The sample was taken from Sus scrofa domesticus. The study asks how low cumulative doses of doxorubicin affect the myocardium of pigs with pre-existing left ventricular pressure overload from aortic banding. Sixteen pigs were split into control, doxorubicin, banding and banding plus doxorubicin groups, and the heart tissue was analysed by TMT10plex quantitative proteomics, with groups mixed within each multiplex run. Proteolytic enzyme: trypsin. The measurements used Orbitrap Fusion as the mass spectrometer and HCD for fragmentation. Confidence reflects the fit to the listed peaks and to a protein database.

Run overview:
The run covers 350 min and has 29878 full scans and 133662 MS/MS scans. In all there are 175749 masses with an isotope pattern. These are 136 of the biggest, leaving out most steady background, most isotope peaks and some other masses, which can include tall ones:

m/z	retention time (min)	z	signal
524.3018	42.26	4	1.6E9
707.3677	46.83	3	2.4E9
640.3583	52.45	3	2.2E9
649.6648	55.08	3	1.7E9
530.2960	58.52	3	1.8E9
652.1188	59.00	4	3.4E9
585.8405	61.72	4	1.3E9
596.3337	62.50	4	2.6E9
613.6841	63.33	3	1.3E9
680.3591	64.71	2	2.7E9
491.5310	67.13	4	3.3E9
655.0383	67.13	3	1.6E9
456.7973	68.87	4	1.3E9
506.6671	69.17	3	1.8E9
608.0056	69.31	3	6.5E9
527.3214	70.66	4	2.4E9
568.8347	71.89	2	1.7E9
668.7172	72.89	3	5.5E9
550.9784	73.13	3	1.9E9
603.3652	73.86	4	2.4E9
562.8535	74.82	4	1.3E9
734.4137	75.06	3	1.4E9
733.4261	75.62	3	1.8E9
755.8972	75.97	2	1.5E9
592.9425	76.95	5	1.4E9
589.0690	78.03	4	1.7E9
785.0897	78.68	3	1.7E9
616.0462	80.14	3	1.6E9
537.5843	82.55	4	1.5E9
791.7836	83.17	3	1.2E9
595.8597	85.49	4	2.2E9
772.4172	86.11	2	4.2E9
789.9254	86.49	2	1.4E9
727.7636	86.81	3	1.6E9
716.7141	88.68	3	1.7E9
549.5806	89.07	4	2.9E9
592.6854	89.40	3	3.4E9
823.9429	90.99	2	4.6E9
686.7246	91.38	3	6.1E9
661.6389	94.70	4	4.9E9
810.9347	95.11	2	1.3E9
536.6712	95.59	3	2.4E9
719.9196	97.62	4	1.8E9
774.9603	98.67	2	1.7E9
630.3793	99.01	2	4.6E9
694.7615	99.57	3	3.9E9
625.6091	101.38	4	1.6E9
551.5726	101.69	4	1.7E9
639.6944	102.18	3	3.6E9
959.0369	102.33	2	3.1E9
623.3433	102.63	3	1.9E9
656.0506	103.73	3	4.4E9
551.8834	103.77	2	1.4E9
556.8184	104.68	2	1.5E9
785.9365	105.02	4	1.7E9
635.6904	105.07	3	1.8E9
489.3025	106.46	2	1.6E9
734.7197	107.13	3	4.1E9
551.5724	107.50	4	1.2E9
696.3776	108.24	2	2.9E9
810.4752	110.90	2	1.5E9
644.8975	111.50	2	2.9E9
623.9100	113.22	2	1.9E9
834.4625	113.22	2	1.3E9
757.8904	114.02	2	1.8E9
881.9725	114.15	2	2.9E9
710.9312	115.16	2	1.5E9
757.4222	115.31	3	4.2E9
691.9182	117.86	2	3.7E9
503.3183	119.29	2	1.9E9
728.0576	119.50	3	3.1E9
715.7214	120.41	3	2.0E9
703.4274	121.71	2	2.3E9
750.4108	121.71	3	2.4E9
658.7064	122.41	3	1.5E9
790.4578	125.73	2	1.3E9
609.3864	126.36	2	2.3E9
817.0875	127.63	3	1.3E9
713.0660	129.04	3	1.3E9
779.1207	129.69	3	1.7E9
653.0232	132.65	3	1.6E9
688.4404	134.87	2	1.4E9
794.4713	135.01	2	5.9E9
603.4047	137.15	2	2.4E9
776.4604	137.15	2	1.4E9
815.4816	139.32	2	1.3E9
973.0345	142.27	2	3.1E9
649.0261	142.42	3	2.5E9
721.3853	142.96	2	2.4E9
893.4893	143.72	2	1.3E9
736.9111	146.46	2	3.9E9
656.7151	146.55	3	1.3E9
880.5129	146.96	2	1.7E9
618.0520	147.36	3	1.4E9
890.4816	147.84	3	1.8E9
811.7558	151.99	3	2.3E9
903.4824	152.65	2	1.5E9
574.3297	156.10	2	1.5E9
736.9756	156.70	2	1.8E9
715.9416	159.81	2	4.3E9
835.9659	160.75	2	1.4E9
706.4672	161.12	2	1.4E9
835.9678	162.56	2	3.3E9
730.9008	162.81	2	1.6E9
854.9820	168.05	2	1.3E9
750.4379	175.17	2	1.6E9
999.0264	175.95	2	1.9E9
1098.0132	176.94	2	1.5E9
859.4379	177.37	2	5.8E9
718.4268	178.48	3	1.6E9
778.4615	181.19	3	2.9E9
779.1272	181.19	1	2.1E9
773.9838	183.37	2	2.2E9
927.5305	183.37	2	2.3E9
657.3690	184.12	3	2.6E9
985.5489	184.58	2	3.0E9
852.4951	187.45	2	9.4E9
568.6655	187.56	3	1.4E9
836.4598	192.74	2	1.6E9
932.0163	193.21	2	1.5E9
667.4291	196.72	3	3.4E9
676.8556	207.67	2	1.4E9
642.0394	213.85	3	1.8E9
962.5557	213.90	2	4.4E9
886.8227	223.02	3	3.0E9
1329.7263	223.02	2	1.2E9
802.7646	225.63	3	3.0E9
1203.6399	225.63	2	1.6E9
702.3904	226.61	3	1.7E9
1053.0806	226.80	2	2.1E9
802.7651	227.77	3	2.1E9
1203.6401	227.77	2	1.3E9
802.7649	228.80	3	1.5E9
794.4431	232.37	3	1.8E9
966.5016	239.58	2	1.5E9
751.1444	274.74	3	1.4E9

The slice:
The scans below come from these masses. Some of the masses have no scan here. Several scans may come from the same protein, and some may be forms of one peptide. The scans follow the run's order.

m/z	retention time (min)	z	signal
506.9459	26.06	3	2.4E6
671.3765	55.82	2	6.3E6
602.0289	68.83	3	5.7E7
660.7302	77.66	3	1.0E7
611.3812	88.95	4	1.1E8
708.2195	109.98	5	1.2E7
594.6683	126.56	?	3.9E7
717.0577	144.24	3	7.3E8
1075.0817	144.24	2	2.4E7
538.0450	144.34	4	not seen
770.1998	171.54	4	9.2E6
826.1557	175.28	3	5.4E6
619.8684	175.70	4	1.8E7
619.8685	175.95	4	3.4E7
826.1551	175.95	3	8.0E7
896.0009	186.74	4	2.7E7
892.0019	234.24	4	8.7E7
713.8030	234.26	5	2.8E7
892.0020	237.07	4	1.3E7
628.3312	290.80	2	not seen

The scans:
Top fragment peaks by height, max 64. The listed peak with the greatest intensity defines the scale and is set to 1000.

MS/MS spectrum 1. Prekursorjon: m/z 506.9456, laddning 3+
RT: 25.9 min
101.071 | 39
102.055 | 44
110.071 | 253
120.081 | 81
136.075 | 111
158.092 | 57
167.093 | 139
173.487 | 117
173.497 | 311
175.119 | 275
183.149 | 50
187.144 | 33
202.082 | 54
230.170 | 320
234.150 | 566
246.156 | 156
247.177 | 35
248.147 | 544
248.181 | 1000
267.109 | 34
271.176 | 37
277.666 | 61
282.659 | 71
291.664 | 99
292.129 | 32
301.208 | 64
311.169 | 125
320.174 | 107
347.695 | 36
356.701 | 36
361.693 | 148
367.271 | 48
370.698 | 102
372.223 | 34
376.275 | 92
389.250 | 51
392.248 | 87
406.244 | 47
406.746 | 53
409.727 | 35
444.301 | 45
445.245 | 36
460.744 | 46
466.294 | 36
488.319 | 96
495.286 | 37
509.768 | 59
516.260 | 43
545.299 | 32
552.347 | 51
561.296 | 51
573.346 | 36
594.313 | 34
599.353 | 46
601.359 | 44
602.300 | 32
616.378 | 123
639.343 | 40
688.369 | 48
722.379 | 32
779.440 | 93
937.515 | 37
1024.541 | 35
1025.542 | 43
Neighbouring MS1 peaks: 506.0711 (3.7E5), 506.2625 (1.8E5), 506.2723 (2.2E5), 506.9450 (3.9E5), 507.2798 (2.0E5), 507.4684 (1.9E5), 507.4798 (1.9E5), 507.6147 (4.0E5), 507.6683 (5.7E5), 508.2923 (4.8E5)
Identified fragments: [(175.119, "y1 +R"), (389.250, "y3 +TL"), (488.319, "y4 +V"), (616.378, "y5 +Q"), (779.440, "y6 +Y"), (937.515, "y8 +GT"), (1024.541, "y9 +S"), (301.208, "b1 +[+229.1629]-A"), (495.286, "b2 +H[+57.0215]"), (248.147, "b2++"), (291.664, "b3++ +S"), (639.343, "b4 +G"), (320.174, "b4++"), (370.698, "b5++ +T"), (516.260, "b7++ +YQ"), (158.092, "y1-NH3"), (271.176, "y2-NH3"), (372.223, "y3-NH3"), (599.353, "y5-NH3"), (460.744, "y8-NH3++"), (282.659, "b3-H2O++"), (311.169, "b4-H2O++"), (722.379, "b5-H2O"), (361.693, "b5-H2O++"), (292.129, "internal YQ"), (101.071, "imm Q"), (110.071, "imm H"), (136.075, "imm Y"), (230.170, "tag ion"), (1025.542, "y9 13C")]
Possible peptides:
  [+229.1629]-AH[+57.0215]SGTYQVTLR (0.90)

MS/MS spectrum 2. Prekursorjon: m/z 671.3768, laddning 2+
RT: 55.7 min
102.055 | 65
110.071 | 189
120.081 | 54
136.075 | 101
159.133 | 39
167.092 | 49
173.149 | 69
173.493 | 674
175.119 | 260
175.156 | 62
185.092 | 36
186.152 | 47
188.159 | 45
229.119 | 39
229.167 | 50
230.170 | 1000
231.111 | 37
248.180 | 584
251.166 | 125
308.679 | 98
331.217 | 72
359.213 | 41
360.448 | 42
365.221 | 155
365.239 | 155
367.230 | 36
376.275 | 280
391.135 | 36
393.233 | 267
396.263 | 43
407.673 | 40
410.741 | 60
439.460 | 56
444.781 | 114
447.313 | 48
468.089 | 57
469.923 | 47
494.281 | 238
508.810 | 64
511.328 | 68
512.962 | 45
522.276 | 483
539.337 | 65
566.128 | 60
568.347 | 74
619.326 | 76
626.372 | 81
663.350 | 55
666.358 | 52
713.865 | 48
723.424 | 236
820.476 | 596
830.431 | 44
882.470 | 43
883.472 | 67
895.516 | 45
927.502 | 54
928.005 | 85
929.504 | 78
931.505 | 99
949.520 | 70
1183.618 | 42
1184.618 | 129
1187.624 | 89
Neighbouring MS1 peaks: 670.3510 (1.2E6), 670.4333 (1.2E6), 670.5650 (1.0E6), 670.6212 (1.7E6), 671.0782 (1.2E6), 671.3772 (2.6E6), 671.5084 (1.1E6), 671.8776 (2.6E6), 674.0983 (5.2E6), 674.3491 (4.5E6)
Identified fragments: [(376.275, "y1 +K[+229.1629]"), (539.337, "y2 +Y"), (626.372, "y3 +S"), (723.424, "y4 +P"), (820.476, "y5 +P"), (410.741, "y5++"), (949.520, "y6 +E"), (393.233, "b1 +[+229.1629]-Y"), (522.276, "b2 +E"), (619.326, "b3 +P"), (931.505, "y6-H2O"), (365.239, "a1"), (494.281, "a2"), (102.055, "imm E"), (136.075, "imm Y"), (230.170, "tag ion")]
Possible peptides:
  [+229.1629]-YEPPSYK[+229.1629] (0.99)

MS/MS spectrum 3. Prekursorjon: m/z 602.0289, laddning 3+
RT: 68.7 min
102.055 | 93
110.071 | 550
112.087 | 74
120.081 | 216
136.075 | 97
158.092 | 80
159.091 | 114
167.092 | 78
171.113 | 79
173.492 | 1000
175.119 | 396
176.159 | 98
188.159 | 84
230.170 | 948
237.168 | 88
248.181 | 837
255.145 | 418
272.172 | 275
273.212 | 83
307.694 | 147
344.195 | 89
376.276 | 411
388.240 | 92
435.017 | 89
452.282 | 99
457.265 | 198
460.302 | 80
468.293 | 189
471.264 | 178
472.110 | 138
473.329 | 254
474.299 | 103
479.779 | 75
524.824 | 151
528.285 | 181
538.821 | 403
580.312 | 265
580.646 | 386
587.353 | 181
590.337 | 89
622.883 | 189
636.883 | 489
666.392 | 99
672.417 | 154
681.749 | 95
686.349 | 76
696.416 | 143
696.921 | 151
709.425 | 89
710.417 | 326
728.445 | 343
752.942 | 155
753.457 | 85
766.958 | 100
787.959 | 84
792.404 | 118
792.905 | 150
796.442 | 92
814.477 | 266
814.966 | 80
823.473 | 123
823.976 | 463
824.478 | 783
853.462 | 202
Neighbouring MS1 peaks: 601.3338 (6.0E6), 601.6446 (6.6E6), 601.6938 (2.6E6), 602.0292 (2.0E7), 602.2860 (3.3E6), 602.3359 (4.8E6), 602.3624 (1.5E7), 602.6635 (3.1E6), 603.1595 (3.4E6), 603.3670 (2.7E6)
Identified fragments: [(175.119, "y1 +R"), (272.172, "y2 +P"), (728.445, "y6"), (388.240, "b2 +[+229.1629]-AS"), (590.337, "b4 +TT"), (474.299, "b5++ +K[+229.1629]"), (538.821, "b6++ +E"), (587.353, "b7++ +P"), (636.883, "b8++ +V"), (710.417, "b9++ +F"), (766.958, "b10++ +I"), (158.092, "y1-NH3"), (255.145, "y2-NH3"), (273.212, "a1"), (344.195, "internal PVF"), (102.055, "imm E"), (112.087, "imm R-NH3"), (120.081, "imm F"), (230.170, "tag ion")]
Possible peptides:
  [+229.1629]-ASTTK[+229.1629]EPVFIPR (0.99)

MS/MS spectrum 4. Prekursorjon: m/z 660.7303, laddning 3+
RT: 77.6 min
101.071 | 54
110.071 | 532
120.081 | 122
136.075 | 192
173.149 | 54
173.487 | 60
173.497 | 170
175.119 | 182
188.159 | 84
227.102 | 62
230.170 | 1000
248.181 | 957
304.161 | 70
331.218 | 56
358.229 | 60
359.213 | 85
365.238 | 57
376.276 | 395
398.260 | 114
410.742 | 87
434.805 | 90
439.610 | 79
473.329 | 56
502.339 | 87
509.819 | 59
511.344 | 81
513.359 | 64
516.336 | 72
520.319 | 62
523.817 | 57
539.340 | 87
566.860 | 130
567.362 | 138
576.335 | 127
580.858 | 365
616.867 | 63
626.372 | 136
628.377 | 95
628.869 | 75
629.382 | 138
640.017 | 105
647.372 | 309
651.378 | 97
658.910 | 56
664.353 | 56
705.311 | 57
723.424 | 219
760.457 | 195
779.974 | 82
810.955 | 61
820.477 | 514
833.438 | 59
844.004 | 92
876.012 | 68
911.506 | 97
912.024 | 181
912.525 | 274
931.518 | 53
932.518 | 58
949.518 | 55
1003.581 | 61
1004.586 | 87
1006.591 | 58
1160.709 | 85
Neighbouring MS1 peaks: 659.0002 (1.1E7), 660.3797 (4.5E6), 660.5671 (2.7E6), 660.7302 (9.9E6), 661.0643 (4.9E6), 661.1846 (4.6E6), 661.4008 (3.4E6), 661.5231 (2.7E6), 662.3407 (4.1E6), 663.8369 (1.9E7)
Compared with scan 2, the neutral mass is about 638.43 Da heavier. The peaks in common include scan 2's y1, y2, y3, y4, y5, y5++ and y6. Moved by the same mass: that scan's b2 to 1160.709 (b6 here).
Identified fragments: [(376.276, "y1 +K[+229.1629]"), (539.340, "y2 +Y"), (626.372, "y3 +S"), (723.424, "y4 +P"), (820.477, "y5 +P"), (410.742, "y5++"), (949.518, "y6 +E"), (398.260, "b2 +[+229.1629]-PA"), (511.344, "b3 +I"), (434.805, "b4++ +K[+229.1629]"), (516.336, "b5++ +Y"), (1160.709, "b6 +E"), (580.858, "b6++"), (629.382, "b7++ +P"), (136.075, "imm Y"), (230.170, "tag ion")]
Possible peptides:
  [+229.1629]-PAIK[+229.1629]YEPPSYK[+229.1629] (0.99)

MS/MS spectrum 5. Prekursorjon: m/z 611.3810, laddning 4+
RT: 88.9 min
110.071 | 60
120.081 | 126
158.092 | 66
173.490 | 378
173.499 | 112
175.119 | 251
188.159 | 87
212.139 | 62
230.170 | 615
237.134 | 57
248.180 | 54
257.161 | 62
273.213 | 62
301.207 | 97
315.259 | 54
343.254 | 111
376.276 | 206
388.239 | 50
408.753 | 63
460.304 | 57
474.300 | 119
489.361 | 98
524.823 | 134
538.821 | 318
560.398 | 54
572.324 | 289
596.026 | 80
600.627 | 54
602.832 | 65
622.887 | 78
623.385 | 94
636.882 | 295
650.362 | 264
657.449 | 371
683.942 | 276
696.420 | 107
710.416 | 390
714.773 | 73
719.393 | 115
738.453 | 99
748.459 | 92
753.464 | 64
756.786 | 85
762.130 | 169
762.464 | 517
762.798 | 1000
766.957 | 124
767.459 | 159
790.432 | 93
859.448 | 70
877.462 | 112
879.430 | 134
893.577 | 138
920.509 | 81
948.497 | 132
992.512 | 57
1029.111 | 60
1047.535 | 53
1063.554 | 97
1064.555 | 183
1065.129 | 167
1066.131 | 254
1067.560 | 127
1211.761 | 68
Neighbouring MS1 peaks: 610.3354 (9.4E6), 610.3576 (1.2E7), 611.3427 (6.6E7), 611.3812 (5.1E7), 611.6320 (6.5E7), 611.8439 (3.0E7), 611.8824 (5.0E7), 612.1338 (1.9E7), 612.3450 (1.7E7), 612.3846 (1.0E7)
Compared with scan 3, this peptide measures about 638.43 Da heavier. The peaks in common include that scan's b2, b5++, b6++, b8++, b9++ and b10++.
Identified fragments: [(376.276, "y1 +K[+229.1629]"), (489.361, "y2 +I"), (560.398, "y3 +A"), (657.449, "y4 +P"), (683.942, "y10++"), (748.459, "y11++ +E"), (714.773, "y15+++"), (301.207, "b1 +[+229.1629]-A"), (388.239, "b2 +S"), (474.300, "b5++ +TTK[+229.1629]"), (538.821, "b6++ +E"), (636.882, "b8++ +PV"), (710.416, "b9++ +F"), (766.957, "b10++ +I"), (596.026, "b12+++ +PR"), (893.577, "y6-NH3"), (572.324, "b4-H2O"), (273.213, "a1"), (120.081, "imm F"), (230.170, "tag ion"), (767.459, "b10++ 13C")]
Possible peptides:
  [+229.1629]-ASTTK[+229.1629]EPVFIPRPAIK[+229.1629] (0.99)
Apparently also in the isolation window: [+229.1629]-LNDFASAVR (2+, m/z 611.34): y1 175.119, y6 650.362, b4 719.393, b5 790.432, b6 877.462, y8 879.430, b7 948.497

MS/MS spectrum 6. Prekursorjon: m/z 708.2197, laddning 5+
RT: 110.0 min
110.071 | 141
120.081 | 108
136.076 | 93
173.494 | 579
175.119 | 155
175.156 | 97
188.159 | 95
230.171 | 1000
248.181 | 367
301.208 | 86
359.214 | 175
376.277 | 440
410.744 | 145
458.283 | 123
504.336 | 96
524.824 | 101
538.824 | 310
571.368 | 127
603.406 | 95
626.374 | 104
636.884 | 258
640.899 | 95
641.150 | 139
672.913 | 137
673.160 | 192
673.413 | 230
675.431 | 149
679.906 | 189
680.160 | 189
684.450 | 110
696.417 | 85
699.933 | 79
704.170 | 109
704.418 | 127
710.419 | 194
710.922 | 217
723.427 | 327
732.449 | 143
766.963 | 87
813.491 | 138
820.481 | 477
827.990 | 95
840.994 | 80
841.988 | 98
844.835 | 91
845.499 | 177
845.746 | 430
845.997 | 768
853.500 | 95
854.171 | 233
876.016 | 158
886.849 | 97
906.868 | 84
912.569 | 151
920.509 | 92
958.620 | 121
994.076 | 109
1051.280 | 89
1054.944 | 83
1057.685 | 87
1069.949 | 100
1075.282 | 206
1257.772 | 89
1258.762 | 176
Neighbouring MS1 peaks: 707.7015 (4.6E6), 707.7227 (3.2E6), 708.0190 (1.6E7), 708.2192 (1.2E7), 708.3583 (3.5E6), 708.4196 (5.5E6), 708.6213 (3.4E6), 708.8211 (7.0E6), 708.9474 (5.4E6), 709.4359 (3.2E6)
Identified fragments: [(376.277, "y1 +K[+229.1629]"), (626.374, "y3 +SY"), (723.427, "y4 +P"), (820.481, "y5 +P"), (410.744, "y5++"), (876.016, "y11++"), (301.208, "b1 +[+229.1629]-A"), (538.824, "b6++"), (636.884, "b8++ +PV"), (710.419, "b9++ +F"), (766.963, "b10++ +I"), (994.076, "y13-NH3++"), (704.418, "p-H2O^5"), (120.081, "imm F"), (136.076, "imm Y"), (230.171, "tag ion"), (710.922, "b9++ 13C")]
Possible peptides:
  [+229.1629]-ASTTK[+229.1629]EPVFIPRPAIK[+229.1629]YEPPSYK[+229.1629] isolated at M+1 (0.90)

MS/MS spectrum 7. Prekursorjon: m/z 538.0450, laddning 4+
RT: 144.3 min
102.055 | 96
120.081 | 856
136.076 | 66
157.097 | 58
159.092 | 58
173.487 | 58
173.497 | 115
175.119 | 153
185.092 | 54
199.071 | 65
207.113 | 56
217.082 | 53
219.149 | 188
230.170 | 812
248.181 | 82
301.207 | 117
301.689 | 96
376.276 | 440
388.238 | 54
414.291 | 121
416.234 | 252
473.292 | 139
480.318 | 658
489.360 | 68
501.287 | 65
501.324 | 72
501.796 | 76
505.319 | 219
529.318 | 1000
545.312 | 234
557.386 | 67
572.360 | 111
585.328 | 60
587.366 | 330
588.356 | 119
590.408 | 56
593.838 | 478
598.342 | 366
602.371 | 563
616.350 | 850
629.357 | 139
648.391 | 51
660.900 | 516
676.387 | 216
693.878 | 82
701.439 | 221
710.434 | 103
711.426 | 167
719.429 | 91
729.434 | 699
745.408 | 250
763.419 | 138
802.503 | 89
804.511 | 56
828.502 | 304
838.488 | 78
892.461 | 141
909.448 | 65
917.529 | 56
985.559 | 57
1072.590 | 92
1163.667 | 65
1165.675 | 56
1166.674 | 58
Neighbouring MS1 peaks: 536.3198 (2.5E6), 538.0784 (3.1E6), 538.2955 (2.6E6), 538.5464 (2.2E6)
Identified fragments: [(175.119, "y1 +R"), (501.796, "y8++"), (545.312, "y9++ +S"), (593.838, "y10++ +P"), (629.357, "y11++ +A"), (693.878, "y12++ +E"), (301.207, "b1 +[+229.1629]-A"), (414.291, "b2 +L"), (529.318, "b3 +D"), (676.387, "b4 +F"), (763.419, "b5 +S"), (892.461, "b6 +E"), (838.488, "y7-NH3"), (985.559, "y8-NH3"), (1072.590, "y9-NH3"), (585.328, "y10-NH3++"), (745.408, "b5-H2O"), (648.391, "a4"), (102.055, "imm E"), (120.081, "imm F"), (230.170, "tag ion")]
Possible peptides:
  [+229.1629]-ALDFSEAPSFTRPLVNR (0.99)
Apparently also in the isolation window: [+229.1629]-GELSLVFVDK[+229.1629]PEK[+229.1629] (4+, m/z 537.83): y1 376.276, b2 416.234, y2 505.319, y3 602.371, b4 616.350, b5 729.434, b6 828.502

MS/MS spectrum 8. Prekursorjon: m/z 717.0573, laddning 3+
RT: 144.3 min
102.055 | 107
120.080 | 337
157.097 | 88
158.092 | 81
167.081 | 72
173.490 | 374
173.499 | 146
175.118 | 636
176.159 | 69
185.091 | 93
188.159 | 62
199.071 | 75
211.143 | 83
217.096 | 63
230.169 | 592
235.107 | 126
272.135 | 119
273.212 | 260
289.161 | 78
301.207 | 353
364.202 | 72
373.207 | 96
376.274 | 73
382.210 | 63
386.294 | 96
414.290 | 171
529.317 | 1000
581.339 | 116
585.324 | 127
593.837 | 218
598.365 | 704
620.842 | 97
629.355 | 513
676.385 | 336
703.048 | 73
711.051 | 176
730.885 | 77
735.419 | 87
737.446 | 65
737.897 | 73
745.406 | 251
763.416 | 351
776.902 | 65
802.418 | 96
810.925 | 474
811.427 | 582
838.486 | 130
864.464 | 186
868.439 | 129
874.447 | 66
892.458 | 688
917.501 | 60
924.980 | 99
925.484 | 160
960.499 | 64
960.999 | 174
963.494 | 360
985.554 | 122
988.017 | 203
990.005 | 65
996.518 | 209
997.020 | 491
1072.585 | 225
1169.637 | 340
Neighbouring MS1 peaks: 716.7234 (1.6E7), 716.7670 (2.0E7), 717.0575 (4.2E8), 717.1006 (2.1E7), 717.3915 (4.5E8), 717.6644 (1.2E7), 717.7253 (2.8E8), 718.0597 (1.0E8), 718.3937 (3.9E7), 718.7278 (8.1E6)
The same neutral mass as scan 7, in a different charge state and at about the same time. Shared peaks include scan 7's b2, b3, b4, b5, b6, y1, y10++ and y11++.
Identified fragments: [(175.118, "y1 +R"), (289.161, "y2 +N"), (598.365, "y5 +PLV"), (593.837, "y10++"), (629.355, "y11++ +A"), (810.925, "y14++ +FSE"), (868.439, "y15++ +D"), (924.980, "y16++ +L"), (301.207, "b1 +[+229.1629]-A"), (414.290, "b2 +L"), (529.317, "b3 +D"), (676.385, "b4 +F"), (763.416, "b5 +S"), (892.458, "b6 +E"), (963.494, "b7 +A"), (988.017, "b16++"), (158.092, "y1-NH3"), (272.135, "y2-NH3"), (581.339, "y5-NH3"), (737.446, "y6-NH3"), (838.486, "y7-NH3"), (985.554, "y8-NH3"), (1072.585, "y9-NH3"), (1169.637, "y10-NH3"), (585.324, "y10-NH3++"), (620.842, "y11-NH3++"), (802.418, "y14-NH3++"), (745.406, "b5-H2O"), (874.447, "b6-H2O"), (273.212, "a1"), (386.294, "a2"), (735.419, "a5"), (864.464, "a6"), (711.051, "p-H2O+++"), (157.097, "internal PS-CO"), (167.081, "internal PS-H2O"), (185.091, "internal PS"), (211.143, "internal PL"), (217.096, "internal FS-H2O"), (235.107, "internal FS"), (102.055, "imm E"), (120.080, "imm F"), (230.169, "tag ion"), (811.427, "y14++ 13C"), (925.484, "y16++ 13C")]
Possible peptides:
  [+229.1629]-ALDFSEAPSFTRPLVNR (0.99)

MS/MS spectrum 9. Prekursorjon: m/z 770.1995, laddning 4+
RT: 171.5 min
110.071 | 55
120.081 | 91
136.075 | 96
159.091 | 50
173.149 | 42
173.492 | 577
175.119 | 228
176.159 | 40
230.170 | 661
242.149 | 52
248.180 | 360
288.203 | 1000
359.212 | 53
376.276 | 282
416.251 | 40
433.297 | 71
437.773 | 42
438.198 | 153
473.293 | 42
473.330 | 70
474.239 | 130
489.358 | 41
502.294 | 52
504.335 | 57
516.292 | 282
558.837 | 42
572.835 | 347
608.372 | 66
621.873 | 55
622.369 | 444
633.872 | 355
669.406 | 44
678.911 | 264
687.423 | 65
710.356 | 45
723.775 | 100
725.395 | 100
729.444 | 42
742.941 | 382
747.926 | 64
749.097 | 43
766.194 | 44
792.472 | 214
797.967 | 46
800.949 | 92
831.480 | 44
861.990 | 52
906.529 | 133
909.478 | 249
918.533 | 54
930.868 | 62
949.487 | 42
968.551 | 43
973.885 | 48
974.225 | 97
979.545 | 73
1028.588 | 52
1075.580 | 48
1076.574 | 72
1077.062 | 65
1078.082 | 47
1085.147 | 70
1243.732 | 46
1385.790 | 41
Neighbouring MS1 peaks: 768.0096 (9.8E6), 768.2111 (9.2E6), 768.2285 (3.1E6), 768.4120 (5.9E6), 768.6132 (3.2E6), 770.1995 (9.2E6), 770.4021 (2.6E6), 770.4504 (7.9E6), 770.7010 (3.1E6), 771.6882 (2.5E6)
Identified fragments: [(175.119, "y1 +R"), (288.203, "y2 +I"), (725.395, "y6"), (909.478, "y8 +PS"), (633.872, "y9++ +K[+229.1629]"), (747.926, "y11++ +ID"), (359.212, "b1 +[+229.1629]-E"), (474.239, "b2 +D"), (416.251, "b3++ +K[+229.1629]"), (516.292, "b5++ +AE"), (572.835, "b6++ +L"), (1243.732, "b7 +V"), (622.369, "b7++"), (678.911, "b8++ +L"), (742.941, "b9++ +Q"), (792.472, "b10++ +V"), (906.529, "b12++ +ID"), (723.775, "b13+++ +K[+229.1629]"), (930.868, "b19+++"), (242.149, "internal LQ"), (438.198, "internal PPQD"), (473.293, "internal DK[+229.1629]"), (230.170, "tag ion")]
Possible peptides:
  [+229.1629]-EDK[+229.1629]AELVLQVIDK[+229.1629]PSPPQDIR (0.99)

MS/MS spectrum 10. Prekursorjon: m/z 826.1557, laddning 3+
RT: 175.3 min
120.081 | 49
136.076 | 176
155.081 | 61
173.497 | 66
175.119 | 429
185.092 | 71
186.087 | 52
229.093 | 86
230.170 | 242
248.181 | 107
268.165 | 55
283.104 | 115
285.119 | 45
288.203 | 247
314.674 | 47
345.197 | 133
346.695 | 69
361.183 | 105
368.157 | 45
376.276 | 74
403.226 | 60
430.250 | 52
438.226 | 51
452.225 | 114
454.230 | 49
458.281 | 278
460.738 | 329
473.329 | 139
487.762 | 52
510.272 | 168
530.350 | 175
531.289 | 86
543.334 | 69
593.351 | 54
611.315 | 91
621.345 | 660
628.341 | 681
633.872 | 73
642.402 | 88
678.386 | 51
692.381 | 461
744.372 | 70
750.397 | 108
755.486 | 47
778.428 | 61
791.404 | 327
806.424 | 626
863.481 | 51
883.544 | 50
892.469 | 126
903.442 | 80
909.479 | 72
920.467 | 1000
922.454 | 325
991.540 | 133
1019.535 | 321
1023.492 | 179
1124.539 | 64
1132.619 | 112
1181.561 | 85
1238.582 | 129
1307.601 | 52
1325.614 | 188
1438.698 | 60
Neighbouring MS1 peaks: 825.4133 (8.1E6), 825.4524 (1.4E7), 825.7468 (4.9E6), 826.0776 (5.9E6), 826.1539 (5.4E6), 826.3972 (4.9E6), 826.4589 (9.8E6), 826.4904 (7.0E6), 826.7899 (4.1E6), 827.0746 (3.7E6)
Compared with scan 9, this peptide measures about 601.32 Da lighter. The peaks in common include scan 9's y1, y2, y8 and y9++. Moved by the same mass: that scan's b7 to 642.402 (b4 here).
Identified fragments: [(175.119, "y1 +R"), (288.203, "y2 +I"), (403.226, "y3 +D"), (531.289, "y4 +Q"), (628.341, "y5 +P"), (314.674, "y5++"), (909.479, "y8 +PSP"), (633.872, "y9++ +K[+229.1629]"), (430.250, "b2 +[+229.1629]-AE"), (543.334, "b3 +L"), (642.402, "b4 +V"), (755.486, "b5 +L"), (883.544, "b6 +Q"), (611.315, "y5-NH3"), (454.230, "internal PQDI"), (230.170, "tag ion")]
Possible peptides:
  [+229.1629]-AELVLQVIDK[+229.1629]PSPPQDIR (0.99)

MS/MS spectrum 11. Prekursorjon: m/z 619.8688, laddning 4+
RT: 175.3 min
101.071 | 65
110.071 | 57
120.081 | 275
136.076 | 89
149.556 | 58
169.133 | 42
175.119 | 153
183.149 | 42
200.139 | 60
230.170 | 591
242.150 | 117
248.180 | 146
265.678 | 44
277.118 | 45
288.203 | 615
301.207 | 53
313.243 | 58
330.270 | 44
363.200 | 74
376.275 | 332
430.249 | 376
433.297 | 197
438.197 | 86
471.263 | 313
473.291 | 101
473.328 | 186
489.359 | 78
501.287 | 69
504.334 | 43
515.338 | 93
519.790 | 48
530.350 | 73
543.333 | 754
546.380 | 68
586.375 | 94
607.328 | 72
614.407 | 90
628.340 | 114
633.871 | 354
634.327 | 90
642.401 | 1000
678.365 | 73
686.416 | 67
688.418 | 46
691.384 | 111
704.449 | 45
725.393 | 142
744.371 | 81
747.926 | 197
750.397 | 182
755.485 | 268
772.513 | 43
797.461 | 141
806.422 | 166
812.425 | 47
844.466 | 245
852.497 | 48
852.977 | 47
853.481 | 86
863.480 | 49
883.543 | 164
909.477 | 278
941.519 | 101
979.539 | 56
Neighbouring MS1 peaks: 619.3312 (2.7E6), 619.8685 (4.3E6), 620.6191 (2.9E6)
Same neutral mass as scan 10, at another charge and at about the same time. The peaks in common include scan 10's b4, b5, b6, y1, y2, y5, y8 and y9++.
Identified fragments: [(175.119, "y1 +R"), (288.203, "y2 +I"), (628.340, "y5 +PQD"), (725.393, "y6 +P"), (363.200, "y6++"), (812.425, "y7 +S"), (909.477, "y8 +P"), (633.871, "y9++ +K[+229.1629]"), (691.384, "y10++ +D"), (747.926, "y11++ +I"), (797.461, "y12++ +V"), (301.207, "b1 +[+229.1629]-A"), (430.249, "b2 +E"), (543.333, "b3 +L"), (642.401, "b4 +V"), (755.485, "b5 +L"), (883.543, "b6 +Q"), (852.977, "y13-NH3++"), (515.338, "a3"), (614.407, "a4"), (242.150, "internal LQ"), (438.197, "internal PPQD"), (473.291, "internal DK[+229.1629]"), (586.375, "internal IDK[+229.1629]"), (101.071, "imm Q"), (230.170, "tag ion"), (853.481, "y13-NH3++ 13C")]
Possible peptides:
  [+229.1629]-AELVLQVIDK[+229.1629]PSPPQDIR (0.99)

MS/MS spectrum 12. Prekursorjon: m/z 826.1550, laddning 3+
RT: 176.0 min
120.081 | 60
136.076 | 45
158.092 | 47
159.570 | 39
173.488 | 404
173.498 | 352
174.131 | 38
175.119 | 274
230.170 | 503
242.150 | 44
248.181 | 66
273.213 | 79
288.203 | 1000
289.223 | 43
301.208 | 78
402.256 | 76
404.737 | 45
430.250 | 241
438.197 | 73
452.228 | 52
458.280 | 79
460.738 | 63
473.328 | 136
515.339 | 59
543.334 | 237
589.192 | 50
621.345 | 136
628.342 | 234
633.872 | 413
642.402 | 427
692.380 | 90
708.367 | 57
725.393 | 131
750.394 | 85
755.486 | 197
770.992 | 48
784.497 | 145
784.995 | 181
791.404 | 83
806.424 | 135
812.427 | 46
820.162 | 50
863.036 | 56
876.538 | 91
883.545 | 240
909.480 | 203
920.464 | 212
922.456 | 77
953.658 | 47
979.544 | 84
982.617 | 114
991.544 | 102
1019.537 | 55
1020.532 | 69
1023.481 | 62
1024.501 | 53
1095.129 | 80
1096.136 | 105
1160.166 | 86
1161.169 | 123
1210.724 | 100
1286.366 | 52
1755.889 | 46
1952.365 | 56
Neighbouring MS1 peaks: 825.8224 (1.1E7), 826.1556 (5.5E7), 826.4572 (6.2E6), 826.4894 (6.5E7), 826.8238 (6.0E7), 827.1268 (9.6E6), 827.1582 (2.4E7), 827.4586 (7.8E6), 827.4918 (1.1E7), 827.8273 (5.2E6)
Same precursor as scan 10. The peaks in common include that scan's b4, b5, b6, y1, y2, y5, y8 and y9++.
Identified fragments: [(175.119, "y1 +R"), (288.203, "y2 +I"), (628.342, "y5 +PQD"), (725.393, "y6 +P"), (812.427, "y7 +S"), (909.480, "y8 +P"), (633.872, "y9++ +K[+229.1629]"), (301.208, "b1 +[+229.1629]-A"), (430.250, "b2 +E"), (543.334, "b3 +L"), (642.402, "b4 +V"), (755.486, "b5 +L"), (883.545, "b6 +Q"), (982.617, "b7 +V"), (1210.724, "b9 +ID"), (784.497, "b10++ +K[+229.1629]"), (876.538, "b12++ +PS"), (1095.129, "b16++"), (158.092, "y1-NH3"), (708.367, "y6-NH3"), (273.213, "a1"), (402.256, "a2"), (515.339, "a3"), (242.150, "internal LQ"), (438.197, "internal PPQD"), (230.170, "tag ion"), (784.995, "b10++ 13C")]
Possible peptides:
  [+229.1629]-AELVLQVIDK[+229.1629]PSPPQDIR (0.99)

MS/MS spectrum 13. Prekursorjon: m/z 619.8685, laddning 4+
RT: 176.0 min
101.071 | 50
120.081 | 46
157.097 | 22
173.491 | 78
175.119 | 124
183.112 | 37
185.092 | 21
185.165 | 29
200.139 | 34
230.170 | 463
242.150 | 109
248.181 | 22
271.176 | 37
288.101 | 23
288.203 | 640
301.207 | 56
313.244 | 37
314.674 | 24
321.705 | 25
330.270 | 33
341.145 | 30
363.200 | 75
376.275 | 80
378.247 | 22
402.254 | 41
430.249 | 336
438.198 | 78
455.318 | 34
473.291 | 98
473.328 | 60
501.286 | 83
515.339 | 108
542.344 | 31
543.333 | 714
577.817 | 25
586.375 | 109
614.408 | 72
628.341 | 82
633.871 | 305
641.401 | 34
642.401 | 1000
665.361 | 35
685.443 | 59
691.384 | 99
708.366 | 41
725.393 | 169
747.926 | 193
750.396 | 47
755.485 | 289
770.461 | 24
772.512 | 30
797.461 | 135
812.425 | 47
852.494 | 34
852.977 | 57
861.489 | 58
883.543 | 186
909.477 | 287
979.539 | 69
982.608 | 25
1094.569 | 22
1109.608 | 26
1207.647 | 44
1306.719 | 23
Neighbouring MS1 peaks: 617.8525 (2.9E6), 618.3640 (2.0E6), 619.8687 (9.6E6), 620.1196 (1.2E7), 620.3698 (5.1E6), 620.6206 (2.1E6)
The same neutral mass as scan 10, at another charge. Shared peaks include scan 10's b5, b6, y1, y2, y5, y5++, y8 and y9++.
Identified fragments: [(175.119, "y1 +R"), (288.203, "y2 +I"), (628.341, "y5 +PQD"), (314.674, "y5++"), (725.393, "y6 +P"), (363.200, "y6++"), (812.425, "y7 +S"), (909.477, "y8 +P"), (633.871, "y9++ +K[+229.1629]"), (691.384, "y10++ +D"), (747.926, "y11++ +I"), (797.461, "y12++ +V"), (861.489, "y13++ +Q"), (301.207, "b1 +[+229.1629]-A"), (430.249, "b2 +E"), (543.333, "b3 +L"), (642.401, "b4 +V"), (755.485, "b5 +L"), (883.543, "b6 +Q"), (982.608, "b7 +V"), (271.176, "y2-NH3"), (708.366, "y6-NH3"), (852.977, "y13-NH3++"), (402.254, "a2"), (515.339, "a3"), (614.408, "a4"), (157.097, "internal PS-CO"), (185.092, "internal PS"), (242.150, "internal LQ"), (341.145, "internal PQD"), (438.198, "internal PPQD"), (455.318, "internal K[+229.1629]P"), (473.291, "internal DK[+229.1629]"), (586.375, "internal IDK[+229.1629]"), (685.443, "internal VIDK[+229.1629]"), (101.071, "imm Q"), (230.170, "tag ion")]
Possible peptides:
  [+229.1629]-AELVLQVIDK[+229.1629]PSPPQDIR (0.99)

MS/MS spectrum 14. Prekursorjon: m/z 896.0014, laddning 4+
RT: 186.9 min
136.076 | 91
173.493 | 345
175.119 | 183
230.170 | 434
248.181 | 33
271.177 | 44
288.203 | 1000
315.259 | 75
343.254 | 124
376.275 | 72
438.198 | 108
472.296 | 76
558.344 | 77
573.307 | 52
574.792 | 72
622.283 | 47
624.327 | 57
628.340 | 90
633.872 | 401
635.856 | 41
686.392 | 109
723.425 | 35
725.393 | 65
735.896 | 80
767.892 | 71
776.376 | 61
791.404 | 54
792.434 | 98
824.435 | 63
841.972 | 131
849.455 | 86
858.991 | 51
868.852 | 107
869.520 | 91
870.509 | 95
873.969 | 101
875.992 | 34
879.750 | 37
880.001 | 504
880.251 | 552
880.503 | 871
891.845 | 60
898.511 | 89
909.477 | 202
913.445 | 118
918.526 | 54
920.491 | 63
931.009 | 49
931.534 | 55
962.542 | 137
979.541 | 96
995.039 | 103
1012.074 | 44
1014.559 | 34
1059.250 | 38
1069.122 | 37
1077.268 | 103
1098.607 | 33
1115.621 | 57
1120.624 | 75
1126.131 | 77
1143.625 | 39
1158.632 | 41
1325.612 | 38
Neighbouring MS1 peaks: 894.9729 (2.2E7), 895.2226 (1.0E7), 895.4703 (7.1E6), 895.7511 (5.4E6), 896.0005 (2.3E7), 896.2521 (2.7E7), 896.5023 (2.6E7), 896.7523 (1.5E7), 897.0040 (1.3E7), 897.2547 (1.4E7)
Against scan 9, this peptide measures about 503.21 Da heavier. Shared peaks include scan 9's y1, y2, y6, y8 and y9++. Shifted by that mass, divided by the ion's charge: that scan's b5++ to 767.892 (b9++ here), b6++ to 824.435 (b10++ here), b7++ to 873.969 (b11++ here), b19+++ to 1098.607 (b23+++ here).
Identified fragments: [(175.119, "y1 +R"), (288.203, "y2 +I"), (628.340, "y5 +PQD"), (725.393, "y6 +P"), (909.477, "y8 +PS"), (633.872, "y9++ +K[+229.1629]"), (868.852, "y19+++"), (343.254, "b1 +[+229.1629]-I"), (472.296, "b2 +E"), (767.892, "b9++"), (824.435, "b10++ +L"), (873.969, "b11++ +V"), (1098.607, "b23+++"), (271.177, "y2-NH3"), (913.445, "b6-CH4SO"), (315.259, "a1"), (558.344, "a3"), (880.001, "p-CH4SO++++"), (438.198, "internal PPQD"), (622.283, "internal PSPPQD"), (230.170, "tag ion"), (880.251, "p-CH4SO++++ 13C"), (880.503, "p-CH4SO++++ 13C2")]
Possible peptides:
  [+229.1629]-IENM[+15.9949]EDK[+229.1629]AELVLQVIDK[+229.1629]PSPPQDIR (0.99)

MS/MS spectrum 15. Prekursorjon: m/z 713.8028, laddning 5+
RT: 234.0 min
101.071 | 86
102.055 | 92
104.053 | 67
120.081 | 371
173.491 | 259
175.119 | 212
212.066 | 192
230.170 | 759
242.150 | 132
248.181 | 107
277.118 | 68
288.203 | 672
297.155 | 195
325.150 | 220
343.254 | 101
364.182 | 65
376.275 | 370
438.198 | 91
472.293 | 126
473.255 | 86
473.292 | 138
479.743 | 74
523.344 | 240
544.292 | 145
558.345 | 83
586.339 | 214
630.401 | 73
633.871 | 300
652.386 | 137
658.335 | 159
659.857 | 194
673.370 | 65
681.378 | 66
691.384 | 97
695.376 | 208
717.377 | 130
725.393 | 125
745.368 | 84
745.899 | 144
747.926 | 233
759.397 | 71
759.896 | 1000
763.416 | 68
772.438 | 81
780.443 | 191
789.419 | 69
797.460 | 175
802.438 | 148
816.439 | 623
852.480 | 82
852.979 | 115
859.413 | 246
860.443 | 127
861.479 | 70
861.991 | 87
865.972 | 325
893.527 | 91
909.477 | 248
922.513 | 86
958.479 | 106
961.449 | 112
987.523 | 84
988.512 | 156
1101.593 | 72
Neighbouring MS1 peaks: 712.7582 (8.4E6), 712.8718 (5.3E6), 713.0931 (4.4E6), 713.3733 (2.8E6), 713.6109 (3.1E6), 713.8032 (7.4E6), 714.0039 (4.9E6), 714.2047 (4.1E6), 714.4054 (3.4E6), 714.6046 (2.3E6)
Against scan 14, the neutral mass is about 16.00 Da lighter. Recurring here: that scan's b1, b2, y1, y2, y6, y8 and y9++. Shifted by that mass, divided by the ion's charge: that scan's b9++ to 759.896, b10++ to 816.439, b11++ to 865.972.
Identified fragments: [(175.119, "y1 +R"), (288.203, "y2 +I"), (725.393, "y6"), (909.477, "y8 +PS"), (633.871, "y9++ +K[+229.1629]"), (691.384, "y10++ +D"), (747.926, "y11++ +I"), (797.460, "y12++ +V"), (343.254, "b1 +[+229.1629]-I"), (472.293, "b2 +E"), (586.339, "b3 +N"), (717.377, "b4 +M"), (961.449, "b6 +ED"), (659.857, "b7++ +K[+229.1629]"), (695.376, "b8++ +A"), (759.896, "b9++ +E"), (816.439, "b10++ +L"), (865.972, "b11++ +V"), (922.513, "b12++ +L"), (852.480, "y13-H2O++"), (852.979, "y13-NH3++"), (558.345, "a3"), (242.150, "internal LQ"), (438.198, "internal PPQD"), (473.292, "internal DK[+229.1629]"), (673.370, "internal EDK[+229.1629]A"), (101.071, "imm Q"), (102.055, "imm E"), (104.053, "imm M"), (230.170, "tag ion")]
Possible peptides:
  [+229.1629]-IENMEDK[+229.1629]AELVLQVIDK[+229.1629]PSPPQDIR (0.99)

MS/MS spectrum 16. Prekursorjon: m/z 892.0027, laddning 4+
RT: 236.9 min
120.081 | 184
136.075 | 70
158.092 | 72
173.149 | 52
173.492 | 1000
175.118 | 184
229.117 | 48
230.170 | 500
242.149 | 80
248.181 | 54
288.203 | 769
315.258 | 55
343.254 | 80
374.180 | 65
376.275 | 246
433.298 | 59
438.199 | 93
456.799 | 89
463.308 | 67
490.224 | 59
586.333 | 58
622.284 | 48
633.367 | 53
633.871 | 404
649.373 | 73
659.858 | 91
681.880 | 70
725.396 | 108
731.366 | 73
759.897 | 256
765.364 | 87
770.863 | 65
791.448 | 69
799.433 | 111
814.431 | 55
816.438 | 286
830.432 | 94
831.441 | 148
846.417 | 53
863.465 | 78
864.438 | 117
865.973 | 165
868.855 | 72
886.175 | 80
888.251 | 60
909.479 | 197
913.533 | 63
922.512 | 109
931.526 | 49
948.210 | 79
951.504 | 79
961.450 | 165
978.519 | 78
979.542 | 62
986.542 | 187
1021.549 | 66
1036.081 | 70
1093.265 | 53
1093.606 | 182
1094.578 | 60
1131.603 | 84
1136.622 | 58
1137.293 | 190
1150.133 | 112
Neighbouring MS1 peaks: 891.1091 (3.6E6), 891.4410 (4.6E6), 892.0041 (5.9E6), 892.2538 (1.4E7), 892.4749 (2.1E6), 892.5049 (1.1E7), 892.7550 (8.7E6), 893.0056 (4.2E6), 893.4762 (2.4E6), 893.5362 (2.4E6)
The same neutral mass as scan 15, at another charge, but 3 min later. Shared peaks include that scan's b10++, b11++, b12++, y1, y2, y6, y8 and y9++.
Identified fragments: [(175.118, "y1 +R"), (288.203, "y2 +I"), (725.396, "y6"), (909.479, "y8 +PS"), (633.871, "y9++ +K[+229.1629]"), (868.855, "y19+++"), (343.254, "b1 +[+229.1629]-I"), (586.333, "b3 +EN"), (846.417, "b5 +ME"), (961.450, "b6 +D"), (659.858, "b7++ +K[+229.1629]"), (759.897, "b9++ +AE"), (816.438, "b10++ +L"), (865.973, "b11++ +V"), (922.512, "b12++ +L"), (986.542, "b13++ +Q"), (1036.081, "b14++ +V"), (1150.133, "b16++ +ID"), (886.175, "b17+++ +K[+229.1629]"), (1093.265, "b23+++"), (158.092, "y1-NH3"), (315.258, "a1"), (229.117, "internal ID"), (242.149, "internal LQ"), (438.199, "internal PPQD"), (622.284, "internal PSPPQD"), (230.170, "tag ion"), (1093.606, "b23+++ 13C")]
Possible peptides:
  [+229.1629]-IENMEDK[+229.1629]AELVLQVIDK[+229.1629]PSPPQDIR (0.99)
Apparently also in the isolation window: [+229.1629]-TASEM[+15.9949]VLADDNFSTIVAAVEEGR (3+, m/z 890.77): y4 490.224, y7 731.366, b5 765.364, y8 830.432, b6 864.438, y11 1131.603

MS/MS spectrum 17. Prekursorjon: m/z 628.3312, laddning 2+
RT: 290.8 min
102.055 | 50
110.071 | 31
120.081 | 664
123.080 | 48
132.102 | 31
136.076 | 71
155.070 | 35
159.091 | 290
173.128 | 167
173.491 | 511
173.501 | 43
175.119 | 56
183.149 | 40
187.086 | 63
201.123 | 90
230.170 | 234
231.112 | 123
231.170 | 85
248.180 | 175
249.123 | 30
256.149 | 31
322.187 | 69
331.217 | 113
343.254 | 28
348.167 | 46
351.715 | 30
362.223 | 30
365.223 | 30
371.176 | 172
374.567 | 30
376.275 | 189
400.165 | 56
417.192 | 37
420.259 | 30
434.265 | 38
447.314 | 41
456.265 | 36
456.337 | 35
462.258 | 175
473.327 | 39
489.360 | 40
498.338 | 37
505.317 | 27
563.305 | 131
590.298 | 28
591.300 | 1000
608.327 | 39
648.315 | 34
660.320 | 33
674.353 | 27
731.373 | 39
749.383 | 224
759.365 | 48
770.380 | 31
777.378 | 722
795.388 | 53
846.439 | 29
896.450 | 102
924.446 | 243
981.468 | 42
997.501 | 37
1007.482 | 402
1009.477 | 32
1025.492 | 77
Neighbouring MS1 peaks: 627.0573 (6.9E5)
Identified fragments: [(132.102, "y1 +L"), (231.170, "y2 +V"), (331.217, "b1 +[+229.1629]-T"), (462.258, "b2 +M"), (591.300, "b3 +E"), (777.378, "b4 +W"), (924.446, "b5 +F"), (1025.492, "b6 +T"), (759.365, "b4-H2O"), (1007.482, "b6-H2O"), (434.265, "a2"), (563.305, "a3"), (749.383, "a4"), (896.450, "a5"), (997.501, "a6"), (173.128, "internal TV-CO"), (201.123, "internal TV"), (231.112, "internal FT-H2O"), (249.123, "internal FT"), (102.055, "imm E"), (120.081, "imm F"), (159.091, "imm W"), (230.170, "tag ion")]
Possible peptides:
  [+229.1629]-TMEWFTVL (0.99)

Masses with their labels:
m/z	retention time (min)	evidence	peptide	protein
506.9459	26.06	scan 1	[+229.1629]-AH[+57.0215]SGTYQVTLR	Myosin-binding protein C, cardiac-type (A0A8D0S2S8)
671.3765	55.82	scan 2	[+229.1629]-YEPPSYK[+229.1629]	Myosin-binding protein C, cardiac-type (A0A8D0S2S8)
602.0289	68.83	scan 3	[+229.1629]-ASTTK[+229.1629]EPVFIPR	Myosin-binding protein C, cardiac-type (A0A8D0S2S8)
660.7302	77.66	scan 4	[+229.1629]-PAIK[+229.1629]YEPPSYK[+229.1629]	Myosin-binding protein C, cardiac-type (A0A8D0S2S8)
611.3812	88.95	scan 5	[+229.1629]-ASTTK[+229.1629]EPVFIPRPAIK[+229.1629]	Myosin-binding protein C, cardiac-type (A0A8D0S2S8)
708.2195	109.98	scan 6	[+229.1629]-ASTTK[+229.1629]EPVFIPRPAIK[+229.1629]YEPPSYK[+229.1629] isolated at M+1	Myosin-binding protein C, cardiac-type (A0A8D0S2S8)
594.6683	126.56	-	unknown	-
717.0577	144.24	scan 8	[+229.1629]-ALDFSEAPSFTRPLVNR	Myosin-binding protein C, cardiac-type (A0A8D0S2S8)
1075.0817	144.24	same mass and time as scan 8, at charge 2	[+229.1629]-ALDFSEAPSFTRPLVNR	Myosin-binding protein C, cardiac-type (A0A8D0S2S8)
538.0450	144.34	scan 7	[+229.1629]-ALDFSEAPSFTRPLVNR	Myosin-binding protein C, cardiac-type (A0A8D0S2S8)
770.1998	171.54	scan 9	[+229.1629]-EDK[+229.1629]AELVLQVIDK[+229.1629]PSPPQDIR	Myosin-binding protein C, cardiac-type (A0A8D0S2S8)
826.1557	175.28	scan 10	[+229.1629]-AELVLQVIDK[+229.1629]PSPPQDIR	Myosin-binding protein C, cardiac-type (A0A8D0S2S8)
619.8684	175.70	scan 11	[+229.1629]-AELVLQVIDK[+229.1629]PSPPQDIR	Myosin-binding protein C, cardiac-type (A0A8D0S2S8)
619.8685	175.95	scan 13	[+229.1629]-AELVLQVIDK[+229.1629]PSPPQDIR	Myosin-binding protein C, cardiac-type (A0A8D0S2S8)
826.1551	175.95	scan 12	[+229.1629]-AELVLQVIDK[+229.1629]PSPPQDIR	Myosin-binding protein C, cardiac-type (A0A8D0S2S8)
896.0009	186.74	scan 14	[+229.1629]-IENM[+15.9949]EDK[+229.1629]AELVLQVIDK[+229.1629]PSPPQDIR	Myosin-binding protein C, cardiac-type (A0A8D0S2S8)
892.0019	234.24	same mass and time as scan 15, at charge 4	[+229.1629]-IENMEDK[+229.1629]AELVLQVIDK[+229.1629]PSPPQDIR	Myosin-binding protein C, cardiac-type (A0A8D0S2S8)
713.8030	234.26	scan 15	[+229.1629]-IENMEDK[+229.1629]AELVLQVIDK[+229.1629]PSPPQDIR	Myosin-binding protein C, cardiac-type (A0A8D0S2S8)
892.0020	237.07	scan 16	[+229.1629]-IENMEDK[+229.1629]AELVLQVIDK[+229.1629]PSPPQDIR	Myosin-binding protein C, cardiac-type (A0A8D0S2S8)
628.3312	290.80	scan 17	[+229.1629]-TMEWFTVL	Myosin-binding protein C, cardiac-type (A0A8D0S2S8)

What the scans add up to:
- Scans 1, 2, 3, 4, 5, 6, 7, 8, 9, 10, 11, 12, 13, 14, 15, 16 and 17: 11 peptides of Myosin-binding protein C, cardiac-type (A0A8D0S2S8). These scans cover residues 1038-1073, 1109-1116 and 1151-1190 of its 1274 residues.